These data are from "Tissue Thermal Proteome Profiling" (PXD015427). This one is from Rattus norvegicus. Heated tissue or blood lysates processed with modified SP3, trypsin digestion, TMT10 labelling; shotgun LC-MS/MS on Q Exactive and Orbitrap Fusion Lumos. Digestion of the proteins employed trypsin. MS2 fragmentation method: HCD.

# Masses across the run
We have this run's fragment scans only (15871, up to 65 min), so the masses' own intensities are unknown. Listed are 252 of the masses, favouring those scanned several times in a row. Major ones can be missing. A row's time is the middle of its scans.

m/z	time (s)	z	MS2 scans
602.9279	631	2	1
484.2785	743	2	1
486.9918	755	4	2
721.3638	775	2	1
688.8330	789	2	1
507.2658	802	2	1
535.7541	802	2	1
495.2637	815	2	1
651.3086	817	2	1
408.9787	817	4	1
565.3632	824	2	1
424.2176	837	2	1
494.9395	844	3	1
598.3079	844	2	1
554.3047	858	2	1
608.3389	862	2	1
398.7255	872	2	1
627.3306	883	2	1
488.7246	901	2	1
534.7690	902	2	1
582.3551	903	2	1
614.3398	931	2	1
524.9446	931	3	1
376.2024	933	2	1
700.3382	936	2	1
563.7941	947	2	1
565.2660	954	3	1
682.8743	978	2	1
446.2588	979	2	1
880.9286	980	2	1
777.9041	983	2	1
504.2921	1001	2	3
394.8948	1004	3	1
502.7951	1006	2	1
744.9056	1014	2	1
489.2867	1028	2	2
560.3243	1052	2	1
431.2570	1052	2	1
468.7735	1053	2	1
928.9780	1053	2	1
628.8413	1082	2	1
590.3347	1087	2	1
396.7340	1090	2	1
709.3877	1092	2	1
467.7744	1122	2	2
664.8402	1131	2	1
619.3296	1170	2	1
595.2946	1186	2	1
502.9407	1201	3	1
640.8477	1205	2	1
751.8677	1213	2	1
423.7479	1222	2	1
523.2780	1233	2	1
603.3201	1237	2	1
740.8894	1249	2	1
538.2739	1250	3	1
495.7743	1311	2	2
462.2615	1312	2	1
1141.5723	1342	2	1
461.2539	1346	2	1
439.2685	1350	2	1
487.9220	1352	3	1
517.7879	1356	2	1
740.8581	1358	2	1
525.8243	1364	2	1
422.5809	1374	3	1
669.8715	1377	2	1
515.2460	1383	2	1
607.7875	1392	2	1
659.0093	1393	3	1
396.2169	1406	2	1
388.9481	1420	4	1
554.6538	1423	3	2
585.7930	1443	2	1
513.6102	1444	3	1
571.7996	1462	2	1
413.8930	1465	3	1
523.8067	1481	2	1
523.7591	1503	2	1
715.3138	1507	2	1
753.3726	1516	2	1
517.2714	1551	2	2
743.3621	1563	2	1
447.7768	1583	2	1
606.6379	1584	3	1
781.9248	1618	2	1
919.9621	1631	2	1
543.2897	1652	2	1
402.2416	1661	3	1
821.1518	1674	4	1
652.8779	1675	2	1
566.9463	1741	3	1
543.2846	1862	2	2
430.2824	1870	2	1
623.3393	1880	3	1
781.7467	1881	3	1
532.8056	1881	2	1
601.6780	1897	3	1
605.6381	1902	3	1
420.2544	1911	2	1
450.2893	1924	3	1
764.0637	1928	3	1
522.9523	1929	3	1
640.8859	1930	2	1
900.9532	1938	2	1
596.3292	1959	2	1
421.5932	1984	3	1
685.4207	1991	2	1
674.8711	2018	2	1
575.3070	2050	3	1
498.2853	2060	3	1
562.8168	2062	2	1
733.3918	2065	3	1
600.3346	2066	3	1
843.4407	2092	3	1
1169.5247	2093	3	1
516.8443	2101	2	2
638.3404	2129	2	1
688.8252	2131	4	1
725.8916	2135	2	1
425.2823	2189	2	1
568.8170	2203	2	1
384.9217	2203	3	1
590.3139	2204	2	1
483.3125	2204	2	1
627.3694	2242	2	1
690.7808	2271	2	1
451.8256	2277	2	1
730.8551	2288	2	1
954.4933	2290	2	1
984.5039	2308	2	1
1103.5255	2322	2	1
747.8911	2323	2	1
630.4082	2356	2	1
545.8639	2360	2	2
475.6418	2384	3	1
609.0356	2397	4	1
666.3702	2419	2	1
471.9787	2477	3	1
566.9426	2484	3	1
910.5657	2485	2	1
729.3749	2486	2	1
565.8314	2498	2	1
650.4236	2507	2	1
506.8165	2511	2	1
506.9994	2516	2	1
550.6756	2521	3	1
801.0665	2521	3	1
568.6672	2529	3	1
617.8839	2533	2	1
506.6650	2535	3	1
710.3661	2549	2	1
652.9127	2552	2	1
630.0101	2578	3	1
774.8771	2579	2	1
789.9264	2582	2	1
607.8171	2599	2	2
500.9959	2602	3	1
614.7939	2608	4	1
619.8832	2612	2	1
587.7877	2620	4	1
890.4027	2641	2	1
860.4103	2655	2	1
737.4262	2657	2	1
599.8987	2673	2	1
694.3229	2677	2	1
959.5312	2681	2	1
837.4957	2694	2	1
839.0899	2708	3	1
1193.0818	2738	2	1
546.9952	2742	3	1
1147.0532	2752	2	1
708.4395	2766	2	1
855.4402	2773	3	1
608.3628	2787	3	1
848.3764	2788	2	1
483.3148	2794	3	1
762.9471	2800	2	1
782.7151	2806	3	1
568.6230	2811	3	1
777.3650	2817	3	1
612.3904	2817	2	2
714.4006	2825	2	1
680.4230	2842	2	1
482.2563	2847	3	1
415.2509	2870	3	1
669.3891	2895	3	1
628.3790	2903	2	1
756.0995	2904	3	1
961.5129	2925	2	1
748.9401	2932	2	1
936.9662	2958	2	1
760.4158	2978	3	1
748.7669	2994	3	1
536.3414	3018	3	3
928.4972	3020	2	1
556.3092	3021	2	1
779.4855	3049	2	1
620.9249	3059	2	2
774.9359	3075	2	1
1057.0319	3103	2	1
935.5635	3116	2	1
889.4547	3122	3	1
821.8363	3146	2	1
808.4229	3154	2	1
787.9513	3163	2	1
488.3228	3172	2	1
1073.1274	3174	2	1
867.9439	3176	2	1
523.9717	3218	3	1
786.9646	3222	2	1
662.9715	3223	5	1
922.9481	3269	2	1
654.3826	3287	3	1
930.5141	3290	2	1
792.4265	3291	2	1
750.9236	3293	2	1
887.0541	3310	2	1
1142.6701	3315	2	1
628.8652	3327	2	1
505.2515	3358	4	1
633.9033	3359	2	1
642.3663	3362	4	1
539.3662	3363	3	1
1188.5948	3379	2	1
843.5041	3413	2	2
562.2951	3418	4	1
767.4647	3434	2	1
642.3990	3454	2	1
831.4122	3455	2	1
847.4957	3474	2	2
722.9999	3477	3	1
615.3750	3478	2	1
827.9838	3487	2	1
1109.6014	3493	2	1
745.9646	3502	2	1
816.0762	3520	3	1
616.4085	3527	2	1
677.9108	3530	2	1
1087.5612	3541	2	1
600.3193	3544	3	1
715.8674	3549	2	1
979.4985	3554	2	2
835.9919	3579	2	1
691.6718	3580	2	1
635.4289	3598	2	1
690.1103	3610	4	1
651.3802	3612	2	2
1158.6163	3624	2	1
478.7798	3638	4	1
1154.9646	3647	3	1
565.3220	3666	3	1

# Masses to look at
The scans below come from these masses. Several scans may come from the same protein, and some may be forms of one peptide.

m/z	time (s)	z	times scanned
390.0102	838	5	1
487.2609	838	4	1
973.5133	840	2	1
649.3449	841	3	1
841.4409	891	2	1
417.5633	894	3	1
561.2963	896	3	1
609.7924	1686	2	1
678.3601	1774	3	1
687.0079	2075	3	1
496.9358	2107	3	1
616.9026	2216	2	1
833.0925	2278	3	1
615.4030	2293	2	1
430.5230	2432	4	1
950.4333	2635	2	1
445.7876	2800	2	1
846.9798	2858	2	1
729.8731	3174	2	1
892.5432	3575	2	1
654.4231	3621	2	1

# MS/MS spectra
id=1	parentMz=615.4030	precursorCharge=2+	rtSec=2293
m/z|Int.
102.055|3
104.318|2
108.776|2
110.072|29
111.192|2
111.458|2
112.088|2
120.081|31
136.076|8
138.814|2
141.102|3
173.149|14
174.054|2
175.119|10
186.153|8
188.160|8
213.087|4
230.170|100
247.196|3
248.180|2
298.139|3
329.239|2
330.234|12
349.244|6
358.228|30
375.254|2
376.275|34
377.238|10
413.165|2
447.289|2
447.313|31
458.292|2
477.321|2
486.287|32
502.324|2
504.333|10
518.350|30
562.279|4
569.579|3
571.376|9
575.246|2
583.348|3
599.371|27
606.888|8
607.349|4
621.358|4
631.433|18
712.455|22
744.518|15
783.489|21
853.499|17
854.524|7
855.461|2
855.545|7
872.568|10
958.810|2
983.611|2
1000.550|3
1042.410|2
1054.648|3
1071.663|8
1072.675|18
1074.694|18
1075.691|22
Fragment annotation:
230.170,tag ion
376.275,y_1
486.287,b_2
447.313,y_2
358.228,b_1
518.350,y_3
599.371,b_3
712.455,b_4
783.489,b_5
631.433,y_4
744.518,y_5
330.234,a_1
872.568,y_6
571.376,a_3
606.888,prec-NH3++
855.545,y_6-NH3
854.524,b_6
458.292,a_2
Potential peptides: {"(+229.16)-QQLLAAK(+229.16)": 0.99}
Source protein: Golgin subfamily A member 1 (Golga1, A6JEW1)

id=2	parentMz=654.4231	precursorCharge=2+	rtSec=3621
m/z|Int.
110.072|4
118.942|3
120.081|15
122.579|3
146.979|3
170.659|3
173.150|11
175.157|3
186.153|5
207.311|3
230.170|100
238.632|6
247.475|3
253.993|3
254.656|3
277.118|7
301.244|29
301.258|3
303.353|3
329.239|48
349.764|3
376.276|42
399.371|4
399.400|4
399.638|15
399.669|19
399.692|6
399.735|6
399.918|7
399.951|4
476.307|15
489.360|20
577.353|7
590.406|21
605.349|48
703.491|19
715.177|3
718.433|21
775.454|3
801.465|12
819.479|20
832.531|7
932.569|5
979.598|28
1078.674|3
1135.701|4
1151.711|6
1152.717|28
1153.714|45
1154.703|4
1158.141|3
Fragment annotation:
230.170,tag ion
329.239,b_1
605.349,b_3
376.276,y_1
301.244,a_1
979.598,y_6
590.406,y_3
718.433,b_4
819.479,b_5
489.360,y_2
703.491,y_4
120.081,imm. F
476.307,b_2
801.465,b_5-H2O
832.531,y_5
277.118,internal FE
577.353,a_3
932.569,b_6
Potential peptides: {"(+229.16)-VFEITLK(+229.16)": 0.99}
Source protein: Uncharacterized protein (ENSRNOG00000069878, A0A8I6AUG6)

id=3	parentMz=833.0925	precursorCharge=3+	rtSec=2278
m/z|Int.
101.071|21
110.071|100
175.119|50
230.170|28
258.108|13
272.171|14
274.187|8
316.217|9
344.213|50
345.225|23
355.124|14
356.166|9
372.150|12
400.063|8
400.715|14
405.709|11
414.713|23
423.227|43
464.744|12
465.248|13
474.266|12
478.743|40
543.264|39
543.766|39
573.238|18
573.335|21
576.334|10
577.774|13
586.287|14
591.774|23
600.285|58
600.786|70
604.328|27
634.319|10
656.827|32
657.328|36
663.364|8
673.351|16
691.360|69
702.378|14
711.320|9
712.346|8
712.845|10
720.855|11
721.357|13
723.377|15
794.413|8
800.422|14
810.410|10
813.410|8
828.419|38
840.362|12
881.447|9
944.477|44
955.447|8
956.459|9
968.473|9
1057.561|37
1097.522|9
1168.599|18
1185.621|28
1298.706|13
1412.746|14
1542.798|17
Fragment annotation:
110.071,imm. H
600.786,b_8++ isotope
691.360,b_4
600.285,b_8++
175.119,y_1
344.213,b_1
944.477,y_8
478.743,b_6++
543.766,b_7++ isotope
543.264,b_7++
828.419,b_5
1057.561,y_9
657.328,b_9++ isotope
656.827,b_9++
1185.621,y_10
230.170,tag ion
604.328,b_3
345.225,y_3
591.774,b_8-NH3++
414.713,b_5++
573.335,y_5
101.071,imm. Q
1168.599,y_10-NH3
673.351,b_4-H2O
800.422,a_5
1412.746,y_12
702.378,y_6
721.357,b_10++ isotope
258.108,internal QE
1298.706,y_11
474.266,y_4
372.150,internal QEN
405.709,b_5-H2O++
720.855,b_10++
576.334,a_3
712.845,b_10-NH3++ isotope
810.410,b_5-H2O
316.217,a_1
813.410,y_7-NH3
274.187,y_2
663.364,a_4
712.346,b_10-NH3++
Potential peptides: {"(+229.16)-NPYSHQENLQLNQEVEAVR": 0.99}
Source protein: N-acetyltaurine hydrolase (Pter, Q63530)

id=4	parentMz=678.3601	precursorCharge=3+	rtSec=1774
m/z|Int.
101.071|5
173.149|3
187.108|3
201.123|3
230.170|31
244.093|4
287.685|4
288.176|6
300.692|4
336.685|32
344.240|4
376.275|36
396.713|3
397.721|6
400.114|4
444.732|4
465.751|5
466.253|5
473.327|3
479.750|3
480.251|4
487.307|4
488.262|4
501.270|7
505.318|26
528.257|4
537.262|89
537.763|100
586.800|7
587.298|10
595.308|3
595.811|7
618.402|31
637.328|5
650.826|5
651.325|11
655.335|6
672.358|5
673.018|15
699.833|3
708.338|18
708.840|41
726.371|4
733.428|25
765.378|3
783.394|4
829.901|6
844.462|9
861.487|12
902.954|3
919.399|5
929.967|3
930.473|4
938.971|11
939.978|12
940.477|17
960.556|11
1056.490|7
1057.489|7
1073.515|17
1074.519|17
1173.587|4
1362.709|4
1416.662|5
Fragment annotation:
537.763,b_10++ isotope
537.262,b_10++
376.275,y_1
336.685,b_5++
618.402,y_3
230.170,tag ion
505.318,y_2
733.428,y_4
708.338,b_13++
1074.519,b_10 isotope
1073.515,b_10
940.477,b_9-H2O
861.487,y_5
960.556,y_6
587.298,b_11++ isotope
844.462,y_5-NH3
1057.489,b_10-NH3 isotope
1056.490,b_10-NH3
586.800,b_11++
655.335,b_5-NH3
637.328,y_10-NH3++
101.071,imm. Q
672.358,b_5
650.826,b_12++
487.307,y_2-H2O
244.093,internal QD
783.394,b_7-NH3
528.257,b_10-H2O++
726.371,b_6-NH3
479.750,b_9++
Potential peptides: {"(+229.16)-GGRGDAGSADVQDLEK(+229.16)": 0.99}
Source protein: Signal recognition particle receptor subunit beta (Q7TP24)

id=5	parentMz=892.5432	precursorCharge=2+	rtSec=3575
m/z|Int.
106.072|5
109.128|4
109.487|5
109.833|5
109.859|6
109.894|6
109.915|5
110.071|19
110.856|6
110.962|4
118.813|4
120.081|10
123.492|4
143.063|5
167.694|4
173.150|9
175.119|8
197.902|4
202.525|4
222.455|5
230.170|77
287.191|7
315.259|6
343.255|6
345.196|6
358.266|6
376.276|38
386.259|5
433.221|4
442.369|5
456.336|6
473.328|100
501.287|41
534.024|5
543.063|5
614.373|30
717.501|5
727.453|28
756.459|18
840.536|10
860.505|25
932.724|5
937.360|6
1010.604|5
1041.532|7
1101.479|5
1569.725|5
Fragment annotation:
473.328,y_2
230.170,tag ion
501.287,b_3
376.276,y_1
614.373,b_4
727.453,b_5
756.459,y_4
840.536,b_6
287.191,b_1
358.266,a_2
386.259,b_2
1010.604,b_8-H2O
Potential peptides: {"(+229.16)-GVDILLTSPWPK(+229.16)": 0.99}
Source protein: CWF19-like protein 1 (Cwf19l1, A6JHE9)

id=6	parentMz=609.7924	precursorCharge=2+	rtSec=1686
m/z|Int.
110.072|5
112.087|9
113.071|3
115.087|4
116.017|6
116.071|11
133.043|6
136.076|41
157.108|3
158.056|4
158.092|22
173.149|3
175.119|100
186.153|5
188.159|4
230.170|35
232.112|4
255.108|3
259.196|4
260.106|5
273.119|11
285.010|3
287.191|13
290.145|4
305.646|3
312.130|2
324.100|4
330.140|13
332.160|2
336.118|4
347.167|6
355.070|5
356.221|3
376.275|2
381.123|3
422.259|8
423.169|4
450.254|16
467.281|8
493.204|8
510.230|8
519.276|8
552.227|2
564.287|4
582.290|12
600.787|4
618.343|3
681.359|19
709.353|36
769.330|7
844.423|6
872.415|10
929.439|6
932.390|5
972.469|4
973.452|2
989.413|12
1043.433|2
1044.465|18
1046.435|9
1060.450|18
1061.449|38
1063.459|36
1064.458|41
Fragment annotation:
175.119,y_1
136.076,imm. Y
709.353,b_4
230.170,tag ion
158.092,y_1-NH3
681.359,a_4
1044.465,b_7
450.254,b_2
287.191,b_1
330.140,y_3-NH3
582.290,a_3
273.119,y_2-NH3
872.415,b_5
112.087,imm. R-NH3
510.230,y_4
422.259,a_2
493.204,y_4-NH3
769.330,y_6
929.439,b_6
844.423,a_5
347.167,y_3
133.043,imm. C(cam)
932.390,y_7
260.106,internal C(+57.02)V
232.112,internal C(+57.02)V-CO
324.100,internal YC(+57.02)
336.118,internal YGD
259.196,a_1
423.169,internal YC(+57.02)V
290.145,y_2
600.787,prec-H2O++
157.108,y_1-H2O
Potential peptides: {"(+229.16)-GYC(+57.02)VYGDR": 0.99}
Source protein: RING-type E3 ubiquitin transferase (Mkrn1, A0A0G2QC40)

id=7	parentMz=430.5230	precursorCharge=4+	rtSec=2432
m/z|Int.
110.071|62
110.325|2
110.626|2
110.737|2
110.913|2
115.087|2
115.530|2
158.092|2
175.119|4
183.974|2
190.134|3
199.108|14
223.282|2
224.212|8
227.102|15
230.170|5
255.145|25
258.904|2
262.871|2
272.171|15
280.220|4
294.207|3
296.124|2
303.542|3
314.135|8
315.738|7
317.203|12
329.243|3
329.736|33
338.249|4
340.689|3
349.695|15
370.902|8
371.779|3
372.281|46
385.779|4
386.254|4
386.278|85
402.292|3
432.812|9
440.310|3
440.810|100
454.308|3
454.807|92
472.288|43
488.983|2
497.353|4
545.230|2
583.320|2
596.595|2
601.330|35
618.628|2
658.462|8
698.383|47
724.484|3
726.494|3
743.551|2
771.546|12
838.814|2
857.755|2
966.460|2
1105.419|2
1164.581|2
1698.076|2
Fragment annotation:
454.807,b_4++
386.278,b_3++
110.071,imm. H
698.383,y_6
472.288,y_4
601.330,y_5
329.736,b_2++
255.145,y_2-NH3
349.695,y_6++
272.171,y_2
227.102,internal PE
199.108,internal PE-CO
771.546,b_3
314.135,internal PES
658.462,b_2
230.170,tag ion
175.119,y_1
340.689,y_6-H2O++
303.542,b_4+++
158.092,y_1-NH3
743.551,a_3
583.320,y_5-H2O
296.124,internal PES-H2O
Potential peptides: {"(+229.16)-K(+229.16)ALHIPESLPR": 0.99}
Source protein: Carboxypeptidase (Ctsa, A6JXC2)

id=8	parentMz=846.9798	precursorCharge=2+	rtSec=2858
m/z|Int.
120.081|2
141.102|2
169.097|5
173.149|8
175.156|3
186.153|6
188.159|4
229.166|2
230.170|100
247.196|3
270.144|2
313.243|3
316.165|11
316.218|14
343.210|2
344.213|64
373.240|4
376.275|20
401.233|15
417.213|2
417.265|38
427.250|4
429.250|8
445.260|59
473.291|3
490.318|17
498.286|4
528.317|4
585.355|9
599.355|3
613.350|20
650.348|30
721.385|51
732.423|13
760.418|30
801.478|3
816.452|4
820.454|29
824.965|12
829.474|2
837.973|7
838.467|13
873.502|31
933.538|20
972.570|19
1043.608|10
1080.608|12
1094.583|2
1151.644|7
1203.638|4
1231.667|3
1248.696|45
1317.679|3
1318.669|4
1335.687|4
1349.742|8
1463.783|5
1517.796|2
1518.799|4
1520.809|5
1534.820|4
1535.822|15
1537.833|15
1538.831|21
Fragment annotation:
230.170,tag ion
344.213,b_1
445.260,b_2
721.385,y_4
1248.696,y_9
417.265,a_2
873.502,b_6
760.418,b_5
650.348,y_3
820.454,y_5
613.350,b_4
933.538,y_6
376.275,y_1
972.570,b_7
490.318,y_2
316.218,a_1
838.467,prec-NH3++
732.423,a_5
1080.608,y_7
316.165,internal PAF
1043.608,b_8
585.355,a_4
1349.742,y_10
429.250,internal PAFL
837.973,prec-H2O++
1151.644,y_8
169.097,internal PA
528.317,internal PAFLV
427.250,b_2-H2O
1203.638,b_9
473.291,y_2-NH3
1231.667,y_9-NH3
599.355,internal PAFLVA
1317.679,b_10
141.102,internal PA-CO
417.213,internal TPAF
270.144,internal TPA
120.081,imm. F
Potential peptides: {"(+229.16)-NTPAFLVAC(+57.02)NK(+229.16)": 0.99}
Source protein: Signal recognition particle receptor subunit beta (Q7TP24)

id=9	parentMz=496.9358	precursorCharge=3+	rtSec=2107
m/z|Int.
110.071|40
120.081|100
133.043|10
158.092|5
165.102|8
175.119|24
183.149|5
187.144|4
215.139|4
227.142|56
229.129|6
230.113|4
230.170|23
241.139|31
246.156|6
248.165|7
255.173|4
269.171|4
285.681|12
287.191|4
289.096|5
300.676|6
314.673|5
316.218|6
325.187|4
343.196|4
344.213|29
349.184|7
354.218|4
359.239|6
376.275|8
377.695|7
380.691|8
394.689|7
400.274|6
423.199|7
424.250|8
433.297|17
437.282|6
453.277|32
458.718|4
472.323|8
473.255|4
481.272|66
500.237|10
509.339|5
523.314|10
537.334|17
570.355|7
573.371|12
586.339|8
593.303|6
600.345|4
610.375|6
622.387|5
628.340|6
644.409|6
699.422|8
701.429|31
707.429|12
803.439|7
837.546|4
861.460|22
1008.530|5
Fragment annotation:
120.081,imm. F
481.272,b_3
110.071,imm. H
453.277,a_3
701.429,y_7
241.139,b_3++
344.213,b_2
175.119,y_1
230.170,tag ion
861.460,y_8
573.371,y_5
500.237,b_8-H2O++
133.043,imm. C(cam)
472.323,y_4
423.199,b_6++
394.689,b_5++
359.239,y_3
246.156,y_2
628.340,b_4
644.409,y_6
316.218,a_2
229.129,y_2-NH3
314.673,b_4++
158.092,y_1-NH3
289.096,internal C(+57.02)GA
1008.530,y_9
230.113,internal GAT
343.196,internal GATL
600.345,a_4
287.191,b_1
187.144,internal TL-CO
458.718,b_7++
215.139,internal TL
Potential peptides: {"(+229.16)-GGHFC(+57.02)GATLIAR": 0.99}
Source protein: Elastase, neutrophil expressed (Elane, D4A488)

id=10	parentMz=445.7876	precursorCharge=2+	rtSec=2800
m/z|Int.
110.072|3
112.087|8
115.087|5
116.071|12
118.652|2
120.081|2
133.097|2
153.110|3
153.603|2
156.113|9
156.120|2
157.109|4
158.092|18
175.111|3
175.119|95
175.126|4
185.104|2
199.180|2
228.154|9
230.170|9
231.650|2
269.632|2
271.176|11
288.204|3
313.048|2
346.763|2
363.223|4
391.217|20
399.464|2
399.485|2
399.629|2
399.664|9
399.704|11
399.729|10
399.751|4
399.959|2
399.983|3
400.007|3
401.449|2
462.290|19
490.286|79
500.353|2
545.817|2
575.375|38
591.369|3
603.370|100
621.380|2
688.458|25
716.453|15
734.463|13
Fragment annotation:
603.370,b_5
175.119,y_1
490.286,b_4
575.375,a_5
688.458,a_6
462.290,a_4
158.092,y_1-NH3
716.453,b_6
734.463,y_6
271.176,y_2-NH3
112.087,imm. R-NH3
157.109,y_1-H2O
288.204,y_2
621.380,y_5
Potential peptides: {"RIGYLIR": 0.90}
Source protein: Ectopic P-granules 5 autophagy tethering factor (Epg5, A0A0G2JZ84)

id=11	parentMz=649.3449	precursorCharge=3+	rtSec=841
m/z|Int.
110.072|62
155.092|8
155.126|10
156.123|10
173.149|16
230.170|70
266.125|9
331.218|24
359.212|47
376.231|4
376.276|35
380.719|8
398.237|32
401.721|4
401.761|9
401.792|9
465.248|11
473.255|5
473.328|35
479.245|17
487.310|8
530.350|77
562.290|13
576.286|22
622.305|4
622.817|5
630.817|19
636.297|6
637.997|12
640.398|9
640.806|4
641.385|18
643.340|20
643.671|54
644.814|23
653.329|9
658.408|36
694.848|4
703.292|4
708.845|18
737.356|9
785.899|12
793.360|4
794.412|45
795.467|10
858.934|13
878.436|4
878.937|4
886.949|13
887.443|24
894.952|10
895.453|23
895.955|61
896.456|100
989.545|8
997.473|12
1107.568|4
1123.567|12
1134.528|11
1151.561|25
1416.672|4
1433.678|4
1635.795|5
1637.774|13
Fragment annotation:
530.350,y_3
230.170,tag ion
110.072,imm. H
643.671,prec-NH3+++
359.212,b_1
794.412,y_12++
658.408,y_4
473.328,y_2
376.276,y_1
398.237,y_5++
1151.561,b_8
331.218,a_1
644.814,b_9++
576.286,b_8++
643.340,prec-H2O+++
641.385,y_4-NH3
708.845,b_10++
479.245,b_6++
997.473,b_7-NH3
1123.567,a_8
785.899,y_12-NH3++
1134.528,b_8-NH3
795.467,y_5
640.398,y_4-H2O
266.125,internal HQ
737.356,b_11++
989.545,y_7
636.297,b_9-NH3++
1416.672,b_10
Potential peptides: {"(+229.16)-EPSREEGHHQGPK(+229.16)": 0.99}
Source protein: Uncharacterized protein (ENSRNOG00000069878, A0A8I6AUG6)

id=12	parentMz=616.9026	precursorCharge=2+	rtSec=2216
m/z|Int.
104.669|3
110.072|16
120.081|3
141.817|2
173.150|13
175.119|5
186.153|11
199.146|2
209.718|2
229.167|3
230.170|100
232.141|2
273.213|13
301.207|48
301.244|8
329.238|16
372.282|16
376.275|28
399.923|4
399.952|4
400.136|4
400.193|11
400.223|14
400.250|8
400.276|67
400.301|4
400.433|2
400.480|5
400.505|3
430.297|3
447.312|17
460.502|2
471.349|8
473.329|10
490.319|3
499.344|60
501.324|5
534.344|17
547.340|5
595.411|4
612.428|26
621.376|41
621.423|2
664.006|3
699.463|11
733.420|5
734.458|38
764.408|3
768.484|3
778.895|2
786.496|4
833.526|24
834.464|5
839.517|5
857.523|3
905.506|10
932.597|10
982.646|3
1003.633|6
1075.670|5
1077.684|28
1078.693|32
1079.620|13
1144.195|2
Fragment annotation:
230.170,tag ion
400.276,b_2
499.344,b_3
301.207,b_1
621.376,y_4
734.458,y_5
376.275,y_1
612.428,b_4
833.526,y_6
447.312,y_2
534.344,y_3
372.282,a_2
273.213,a_1
699.463,b_5
932.597,y_7
471.349,a_3
839.517,b_7-H2O
786.496,b_6
857.523,b_7
768.484,b_6-H2O
199.146,internal VV
Potential peptides: {"(+229.16)-AVVISSAK(+229.16)": 0.99}
Source protein: Diacylglycerol kinase (Dgkh, D3ZSZ6)
Looks chimeric with: (+229.16)-VATWGNK(+229.16), charge 2, m/z 617.37; its peaks: y_2 490.319, b_3 501.324, y_3 547.340, y_4 733.420, y_5 834.464, y_6 905.506

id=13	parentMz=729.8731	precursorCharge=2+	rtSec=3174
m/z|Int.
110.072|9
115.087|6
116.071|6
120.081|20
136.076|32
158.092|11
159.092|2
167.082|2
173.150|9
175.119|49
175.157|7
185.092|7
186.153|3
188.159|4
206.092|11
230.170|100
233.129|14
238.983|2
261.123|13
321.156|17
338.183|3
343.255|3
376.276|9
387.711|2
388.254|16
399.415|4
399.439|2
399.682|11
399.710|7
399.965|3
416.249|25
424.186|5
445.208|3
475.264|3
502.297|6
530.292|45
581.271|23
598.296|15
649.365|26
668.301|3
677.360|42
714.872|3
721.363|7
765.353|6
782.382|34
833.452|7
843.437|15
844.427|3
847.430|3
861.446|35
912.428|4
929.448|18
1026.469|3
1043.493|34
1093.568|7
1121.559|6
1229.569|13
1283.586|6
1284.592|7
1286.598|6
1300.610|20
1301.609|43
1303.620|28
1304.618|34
Fragment annotation:
230.170,tag ion
175.119,y_1
530.292,b_2
677.360,b_3
861.446,b_5
782.382,y_6
1043.493,y_8
136.076,imm. Y
649.365,a_3
416.249,b_1
581.271,y_4-NH3
120.081,imm. F
929.448,y_7
321.156,y_2-NH3
388.254,a_1
843.437,b_5-H2O
598.296,y_4
233.129,internal PY-CO
261.123,internal PY
158.092,y_1-NH3
1093.568,a_7
185.092,internal PS
721.363,prec-NH3++
833.452,a_5
1121.559,b_7
502.297,a_2
765.353,y_6-NH3
424.186,internal PYY
912.428,y_7-NH3
445.208,internal PSPY
338.183,y_2
1026.469,y_8-NH3
668.301,y_5-NH3
159.092,imm. W
167.082,internal PS-H2O
Potential peptides: {"(+229.16)-WNFPSPYYR": 0.99}
Source protein: Tartrate-resistant acid phosphatase type 5 (Acp5, P29288)

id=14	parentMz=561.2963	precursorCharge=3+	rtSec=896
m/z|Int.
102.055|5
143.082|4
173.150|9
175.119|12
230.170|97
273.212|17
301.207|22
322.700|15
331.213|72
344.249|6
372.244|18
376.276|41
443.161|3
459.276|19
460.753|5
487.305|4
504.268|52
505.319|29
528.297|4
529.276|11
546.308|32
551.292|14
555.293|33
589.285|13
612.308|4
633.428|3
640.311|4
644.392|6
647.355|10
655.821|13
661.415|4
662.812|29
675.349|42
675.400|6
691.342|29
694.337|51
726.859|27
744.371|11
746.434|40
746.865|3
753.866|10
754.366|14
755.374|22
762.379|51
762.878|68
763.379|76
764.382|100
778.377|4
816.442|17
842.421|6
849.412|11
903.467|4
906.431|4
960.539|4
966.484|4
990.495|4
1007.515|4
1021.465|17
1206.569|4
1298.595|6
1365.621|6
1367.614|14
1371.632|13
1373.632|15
Fragment annotation:
230.170,tag ion
331.213,y_3++
504.268,y_7++
762.379,b_6
675.349,b_5
376.276,y_1
555.293,prec-H2O+++
546.308,b_4
691.342,y_11++
505.319,y_2
301.207,b_1
459.276,b_3
372.244,b_2
1021.465,b_9
816.442,y_5-NH3
273.212,a_1
322.700,y_3-NH3++
589.285,b_10++
655.821,y_10++
849.412,b_7
744.371,b_6-H2O
647.355,a_5
644.392,y_3-NH3
344.249,a_2
460.753,y_6++
102.055,imm. E
906.431,b_8
903.467,y_6-NH3
528.297,b_4-H2O
661.415,y_3
990.495,y_7-NH3
612.308,y_9++
1206.569,y_9-NH3
487.305,y_2-H2O
Potential peptides: {"(+229.16)-AASSESSGDREK(+229.16)": 0.99}
Source protein: Splicing factor 3b, subunit 2 (Predicted), isoform CRA_a (Sf3b2, A6HZ38)

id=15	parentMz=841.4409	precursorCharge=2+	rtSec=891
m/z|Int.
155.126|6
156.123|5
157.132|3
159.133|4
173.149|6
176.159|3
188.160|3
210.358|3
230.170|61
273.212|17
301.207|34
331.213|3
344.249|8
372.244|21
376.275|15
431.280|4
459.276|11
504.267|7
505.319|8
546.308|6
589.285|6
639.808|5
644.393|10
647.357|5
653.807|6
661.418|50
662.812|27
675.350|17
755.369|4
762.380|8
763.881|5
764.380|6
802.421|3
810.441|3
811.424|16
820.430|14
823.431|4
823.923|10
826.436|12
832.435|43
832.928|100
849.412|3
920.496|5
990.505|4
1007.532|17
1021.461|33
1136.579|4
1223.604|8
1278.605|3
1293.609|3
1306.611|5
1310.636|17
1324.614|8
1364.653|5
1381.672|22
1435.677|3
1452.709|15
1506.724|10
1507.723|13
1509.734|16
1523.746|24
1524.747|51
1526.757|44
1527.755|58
The same neutral mass as scan 14, at another charge and at about the same time. The peaks in common include that scan's b_6, b_7, b_9, b_10++, y_1, y_2, y_3 and y_7++.
Fragment annotation:
832.928,prec-NH3++
230.170,tag ion
661.418,y_3
832.435,prec-H2O++
301.207,b_1
1021.461,b_9
1381.672,y_11
372.244,b_2
675.350,b_5
273.212,a_1
1007.532,y_7
1310.636,y_10
376.275,y_1
459.276,b_3
644.393,y_3-NH3
344.249,a_2
762.380,b_6
1223.604,y_9
505.319,y_2
504.267,y_7++
546.308,b_4
653.807,b_11++
589.285,b_10++
1364.653,y_11-NH3
920.496,y_6
647.357,a_5
1306.611,b_11
990.505,y_7-NH3
1136.579,y_8
431.280,a_3
849.412,b_7
1293.609,y_10-NH3
1278.605,a_11
Potential peptides: {"(+229.16)-AASSESSGDREK(+229.16)": 0.99}
Source protein: Splicing factor 3b, subunit 2 (Predicted), isoform CRA_a (Sf3b2, A6HZ38)

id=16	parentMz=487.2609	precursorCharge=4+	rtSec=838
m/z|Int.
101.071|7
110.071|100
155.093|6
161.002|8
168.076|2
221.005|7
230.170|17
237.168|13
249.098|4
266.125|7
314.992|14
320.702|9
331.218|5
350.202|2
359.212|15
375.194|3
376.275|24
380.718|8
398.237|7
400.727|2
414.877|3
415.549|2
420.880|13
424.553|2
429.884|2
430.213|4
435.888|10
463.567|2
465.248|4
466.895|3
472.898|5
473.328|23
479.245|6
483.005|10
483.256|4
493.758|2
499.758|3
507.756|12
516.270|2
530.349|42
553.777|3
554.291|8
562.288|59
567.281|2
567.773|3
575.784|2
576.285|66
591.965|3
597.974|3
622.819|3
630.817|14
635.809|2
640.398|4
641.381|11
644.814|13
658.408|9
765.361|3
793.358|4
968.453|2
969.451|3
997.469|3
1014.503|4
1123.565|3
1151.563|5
Same neutral mass as scan 11, in a different charge state and at about the same time. The peaks in common include scan 11's b_8, b_8++, b_9++, y_1, y_2, y_3, y_4 and y_5++.
Fragment annotation:
110.071,imm. H
576.285,b_8++
530.349,y_3
376.275,y_1
473.328,y_2
230.170,tag ion
359.212,b_1
237.168,y_2++
644.814,b_9++
507.756,b_7++
641.381,y_4-NH3
483.005,prec-NH3++++
658.408,y_4
266.125,internal HQ
101.071,imm. Q
398.237,y_5++
479.245,b_6++
1151.563,b_8
472.898,b_10+++
331.218,a_1
1014.503,b_7
483.256,prec-NH3++++ isotope
430.213,b_9+++
640.398,y_4-H2O
1123.565,a_8
997.469,b_7-NH3
567.773,b_8-NH3++
567.281,b_8-H2O++
350.202,b_4++
635.809,b_9-H2O++
Potential peptides: {"(+229.16)-EPSREEGHHQGPK(+229.16)": 0.99}
Source protein: Uncharacterized protein (ENSRNOG00000069878, A0A8I6AUG6)

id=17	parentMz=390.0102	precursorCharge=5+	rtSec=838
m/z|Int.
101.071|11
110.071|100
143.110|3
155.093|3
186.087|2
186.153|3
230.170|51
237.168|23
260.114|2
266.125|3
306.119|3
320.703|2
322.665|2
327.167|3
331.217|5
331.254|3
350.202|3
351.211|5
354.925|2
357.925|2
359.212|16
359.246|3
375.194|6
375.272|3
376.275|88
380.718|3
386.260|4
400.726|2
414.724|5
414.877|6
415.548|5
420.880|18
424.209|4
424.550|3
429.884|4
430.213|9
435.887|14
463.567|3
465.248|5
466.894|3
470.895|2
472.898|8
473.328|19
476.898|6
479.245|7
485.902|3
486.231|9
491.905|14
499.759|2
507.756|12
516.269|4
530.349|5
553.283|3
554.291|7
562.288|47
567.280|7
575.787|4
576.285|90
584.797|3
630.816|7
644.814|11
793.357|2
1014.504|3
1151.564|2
Same neutral mass as scan 16, in a different charge state and at about the same time. Recurring here: scan 16's b_8++, b_9++, b_9+++, b_10+++, y_1, y_2, y_2++ and y_3.
Fragment annotation:
110.071,imm. H
576.285,b_8++
376.275,y_1
230.170,tag ion
237.168,y_2++
473.328,y_2
359.212,b_1
491.905,b_11+++
507.756,b_7++
644.814,b_9++
101.071,imm. Q
430.213,b_9+++
472.898,b_10+++
479.245,b_6++
567.280,b_8-H2O++
530.349,y_3
331.217,a_1
414.724,b_5++
266.125,internal HQ
1014.504,b_7
350.202,b_4++
359.246,y_1-NH3
1151.564,b_8
186.087,internal QG
Potential peptides: {"(+229.16)-EPSREEGHHQGPK(+229.16)": 0.99}
Source protein: Uncharacterized protein (ENSRNOG00000069878, A0A8I6AUG6)

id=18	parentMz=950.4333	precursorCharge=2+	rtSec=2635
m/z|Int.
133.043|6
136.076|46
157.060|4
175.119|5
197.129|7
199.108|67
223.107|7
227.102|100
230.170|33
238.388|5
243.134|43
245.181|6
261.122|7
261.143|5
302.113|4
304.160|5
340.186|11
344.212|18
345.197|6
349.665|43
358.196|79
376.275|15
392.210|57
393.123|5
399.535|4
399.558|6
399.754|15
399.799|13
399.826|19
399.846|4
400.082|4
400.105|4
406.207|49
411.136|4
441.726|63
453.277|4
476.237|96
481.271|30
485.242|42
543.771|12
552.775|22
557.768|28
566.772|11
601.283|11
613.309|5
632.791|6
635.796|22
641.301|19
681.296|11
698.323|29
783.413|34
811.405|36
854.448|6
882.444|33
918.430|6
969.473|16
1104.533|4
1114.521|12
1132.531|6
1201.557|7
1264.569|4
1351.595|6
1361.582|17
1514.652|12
Fragment annotation:
227.102,internal PE
476.237,b_7-H2O++
358.196,y_3
199.108,internal PE-CO
136.076,imm. Y
243.134,y_2-H2O
485.242,b_7++
811.405,b_5
783.413,a_5
230.170,tag ion
882.444,b_6
481.271,b_2
698.323,b_4
557.768,b_8-H2O++
641.301,b_3
344.212,b_1
1361.582,b_10-H2O
969.473,b_7
1114.521,b_8-H2O
340.186,y_3-H2O
566.772,b_8++
681.296,b_4-NH3
261.122,internal YP
133.043,imm. C(cam)
1132.531,b_8
854.448,a_6
613.309,a_3
261.143,y_2
453.277,a_2
Potential peptides: {"(+229.16)-NHC(+57.02)GIASYC(+57.02)SYPEI": 0.99}
Source protein: Cathepsin S (Ctss, Q02765)

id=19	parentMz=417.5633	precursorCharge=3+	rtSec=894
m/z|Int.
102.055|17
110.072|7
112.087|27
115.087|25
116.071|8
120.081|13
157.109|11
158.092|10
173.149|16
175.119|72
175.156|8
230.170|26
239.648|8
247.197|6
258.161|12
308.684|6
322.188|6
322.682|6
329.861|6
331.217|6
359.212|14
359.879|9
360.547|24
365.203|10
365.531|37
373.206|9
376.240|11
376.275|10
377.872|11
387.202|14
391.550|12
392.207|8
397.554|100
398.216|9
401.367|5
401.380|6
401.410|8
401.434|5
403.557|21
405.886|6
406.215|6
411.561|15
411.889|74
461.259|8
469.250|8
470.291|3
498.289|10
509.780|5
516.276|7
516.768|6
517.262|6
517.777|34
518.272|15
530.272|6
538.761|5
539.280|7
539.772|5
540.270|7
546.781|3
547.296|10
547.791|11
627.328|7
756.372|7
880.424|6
Fragment annotation:
411.889,prec-NH3+++
175.119,y_1
112.087,imm. R-NH3
230.170,tag ion
102.055,imm. E
411.561,prec-H2O+++
387.202,b_4++
359.212,b_1
120.081,imm. F
258.161,b_2++
157.109,y_1-H2O
498.289,b_2-NH3
158.092,y_1-NH3
239.648,y_3++
461.259,y_3-NH3
756.372,b_4-NH3
627.328,b_3-NH3
322.682,b_3++
530.272,b_6-NH3++
331.217,y_2
Potential peptides: {"(+229.16)-EREEFRR": 0.99}
Source protein: C-x(9)-C motif containing 1 (Cmc1, D3ZTN2)

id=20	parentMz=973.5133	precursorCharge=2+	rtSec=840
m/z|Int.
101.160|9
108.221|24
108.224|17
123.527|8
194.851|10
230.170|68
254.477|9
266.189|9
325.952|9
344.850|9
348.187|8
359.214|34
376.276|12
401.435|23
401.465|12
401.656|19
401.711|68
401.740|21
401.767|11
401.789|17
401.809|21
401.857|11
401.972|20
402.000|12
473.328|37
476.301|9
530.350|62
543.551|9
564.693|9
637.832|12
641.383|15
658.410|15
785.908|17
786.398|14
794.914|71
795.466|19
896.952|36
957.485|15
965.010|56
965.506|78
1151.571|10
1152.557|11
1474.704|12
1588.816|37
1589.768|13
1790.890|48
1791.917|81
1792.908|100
Same neutral mass as scan 11, in a different charge state and at about the same time. Shared peaks include that scan's b_1, b_8, y_1, y_2, y_3, y_4 and y_5.
Fragment annotation:
965.506,prec-NH3++ isotope
230.170,tag ion
530.350,y_3
965.010,prec-NH3++
473.328,y_2
359.214,b_1
795.466,y_5
785.908,y_12-NH3++
641.383,y_4-NH3
957.485,b_6
658.410,y_4
376.276,y_1
1151.571,b_8
Potential peptides: {"(+229.16)-EPSREEGHHQGPK(+229.16)": 0.99}
Source protein: Uncharacterized protein (ENSRNOG00000069878, A0A8I6AUG6)

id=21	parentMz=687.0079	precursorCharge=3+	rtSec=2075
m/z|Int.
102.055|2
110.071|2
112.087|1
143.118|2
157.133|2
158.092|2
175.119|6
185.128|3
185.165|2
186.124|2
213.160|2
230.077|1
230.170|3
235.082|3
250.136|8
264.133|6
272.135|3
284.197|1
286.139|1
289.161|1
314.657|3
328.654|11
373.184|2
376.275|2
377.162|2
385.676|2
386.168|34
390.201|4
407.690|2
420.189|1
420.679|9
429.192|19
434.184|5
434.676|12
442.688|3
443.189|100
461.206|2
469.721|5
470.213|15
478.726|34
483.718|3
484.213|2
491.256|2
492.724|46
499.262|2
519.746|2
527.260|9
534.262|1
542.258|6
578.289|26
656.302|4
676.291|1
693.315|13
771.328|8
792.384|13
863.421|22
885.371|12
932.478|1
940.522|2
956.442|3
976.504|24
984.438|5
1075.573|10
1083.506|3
Fragment annotation:
443.189,b_5++
492.724,b_6++
386.168,b_4++
578.289,y_5
976.504,y_9
863.421,y_8
693.315,y_6
792.384,y_7
434.676,b_5-NH3++
885.371,b_5
328.654,b_3++
1075.573,y_10
527.260,b_2
771.328,b_4
175.119,y_1
542.258,b_7++
264.133,b_2++
984.438,b_6
434.184,b_5-H2O++
656.302,b_3
390.201,b_1
230.170,tag ion
956.442,a_6
1083.506,b_7
272.135,y_2-NH3
483.718,b_6-H2O++
185.128,internal LA
484.213,b_6-NH3++
491.256,y_4
158.092,y_1-NH3
185.165,internal VL-CO
213.160,internal VL
157.133,internal LA-CO
499.262,a_2
373.184,y_3-NH3
102.055,imm. E
377.162,b_4-H2O++
110.071,imm. H
112.087,imm. R-NH3
286.139,internal AVD
230.077,internal DN
289.161,y_2
676.291,y_6-NH3
284.197,internal VLA
Potential peptides: {"(+229.16)-C(+57.02)HEDNVVLAVDSTTNR": 0.99}
Source protein: Translation initiation factor eIF2B subunit epsilon (Eif2b5, Q64350)

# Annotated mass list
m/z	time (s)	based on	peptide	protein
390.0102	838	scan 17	(+229.16)-EPSREEGHHQGPK(+229.16)	Uncharacterized protein (A0A8I6AUG6)
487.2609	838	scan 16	(+229.16)-EPSREEGHHQGPK(+229.16)	Uncharacterized protein (A0A8I6AUG6)
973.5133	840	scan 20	(+229.16)-EPSREEGHHQGPK(+229.16)	Uncharacterized protein (A0A8I6AUG6)
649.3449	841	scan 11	(+229.16)-EPSREEGHHQGPK(+229.16)	Uncharacterized protein (A0A8I6AUG6)
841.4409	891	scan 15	(+229.16)-AASSESSGDREK(+229.16)	Sf3b2
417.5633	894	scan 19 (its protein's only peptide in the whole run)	(+229.16)-EREEFRR	Cmc1 (rests on one peptide)
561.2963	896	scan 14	(+229.16)-AASSESSGDREK(+229.16)	Sf3b2
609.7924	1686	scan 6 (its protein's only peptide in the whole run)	(+229.16)-GYC(+57.02)VYGDR	Mkrn1 (rests on one peptide)
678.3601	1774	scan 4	(+229.16)-GGRGDAGSADVQDLEK(+229.16)	Signal recognition particle receptor subunit beta (Q7TP24)
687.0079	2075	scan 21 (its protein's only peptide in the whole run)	(+229.16)-C(+57.02)HEDNVVLAVDSTTNR	Eif2b5 (rests on one peptide)
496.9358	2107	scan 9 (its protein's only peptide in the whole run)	(+229.16)-GGHFC(+57.02)GATLIAR	Elane (rests on one peptide)
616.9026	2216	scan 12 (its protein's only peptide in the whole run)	(+229.16)-AVVISSAK(+229.16)	Dgkh (rests on one peptide)
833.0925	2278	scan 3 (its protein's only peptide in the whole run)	(+229.16)-NPYSHQENLQLNQEVEAVR	Pter (rests on one peptide)
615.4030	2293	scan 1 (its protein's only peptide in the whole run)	(+229.16)-QQLLAAK(+229.16)	Golga1 (rests on one peptide)
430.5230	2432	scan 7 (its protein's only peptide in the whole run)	(+229.16)-K(+229.16)ALHIPESLPR	Ctsa (rests on one peptide)
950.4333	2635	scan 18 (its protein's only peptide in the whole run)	(+229.16)-NHC(+57.02)GIASYC(+57.02)SYPEI	Ctss (rests on one peptide)
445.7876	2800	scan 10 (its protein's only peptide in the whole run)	RIGYLIR	Epg5 (rests on one peptide)
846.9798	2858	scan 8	(+229.16)-NTPAFLVAC(+57.02)NK(+229.16)	Signal recognition particle receptor subunit beta (Q7TP24)
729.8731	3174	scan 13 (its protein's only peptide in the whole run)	(+229.16)-WNFPSPYYR	Acp5 (rests on one peptide)
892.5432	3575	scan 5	(+229.16)-GVDILLTSPWPK(+229.16)	Cwf19l1
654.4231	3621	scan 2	(+229.16)-VFEITLK(+229.16)	Uncharacterized protein (A0A8I6AUG6)

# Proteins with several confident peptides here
- Scans 2, 11, 16, 17 and 20: 2 peptides of Uncharacterized protein (ENSRNOG00000069878, A0A8I6AUG6). These scans cover residues 188-200 and 237-243 of its 386 residues.
- Scans 4 and 8: 2 peptides of Signal recognition particle receptor subunit beta (Q7TP24). These scans cover residues 880-890 and 959-974 of its 980 residues.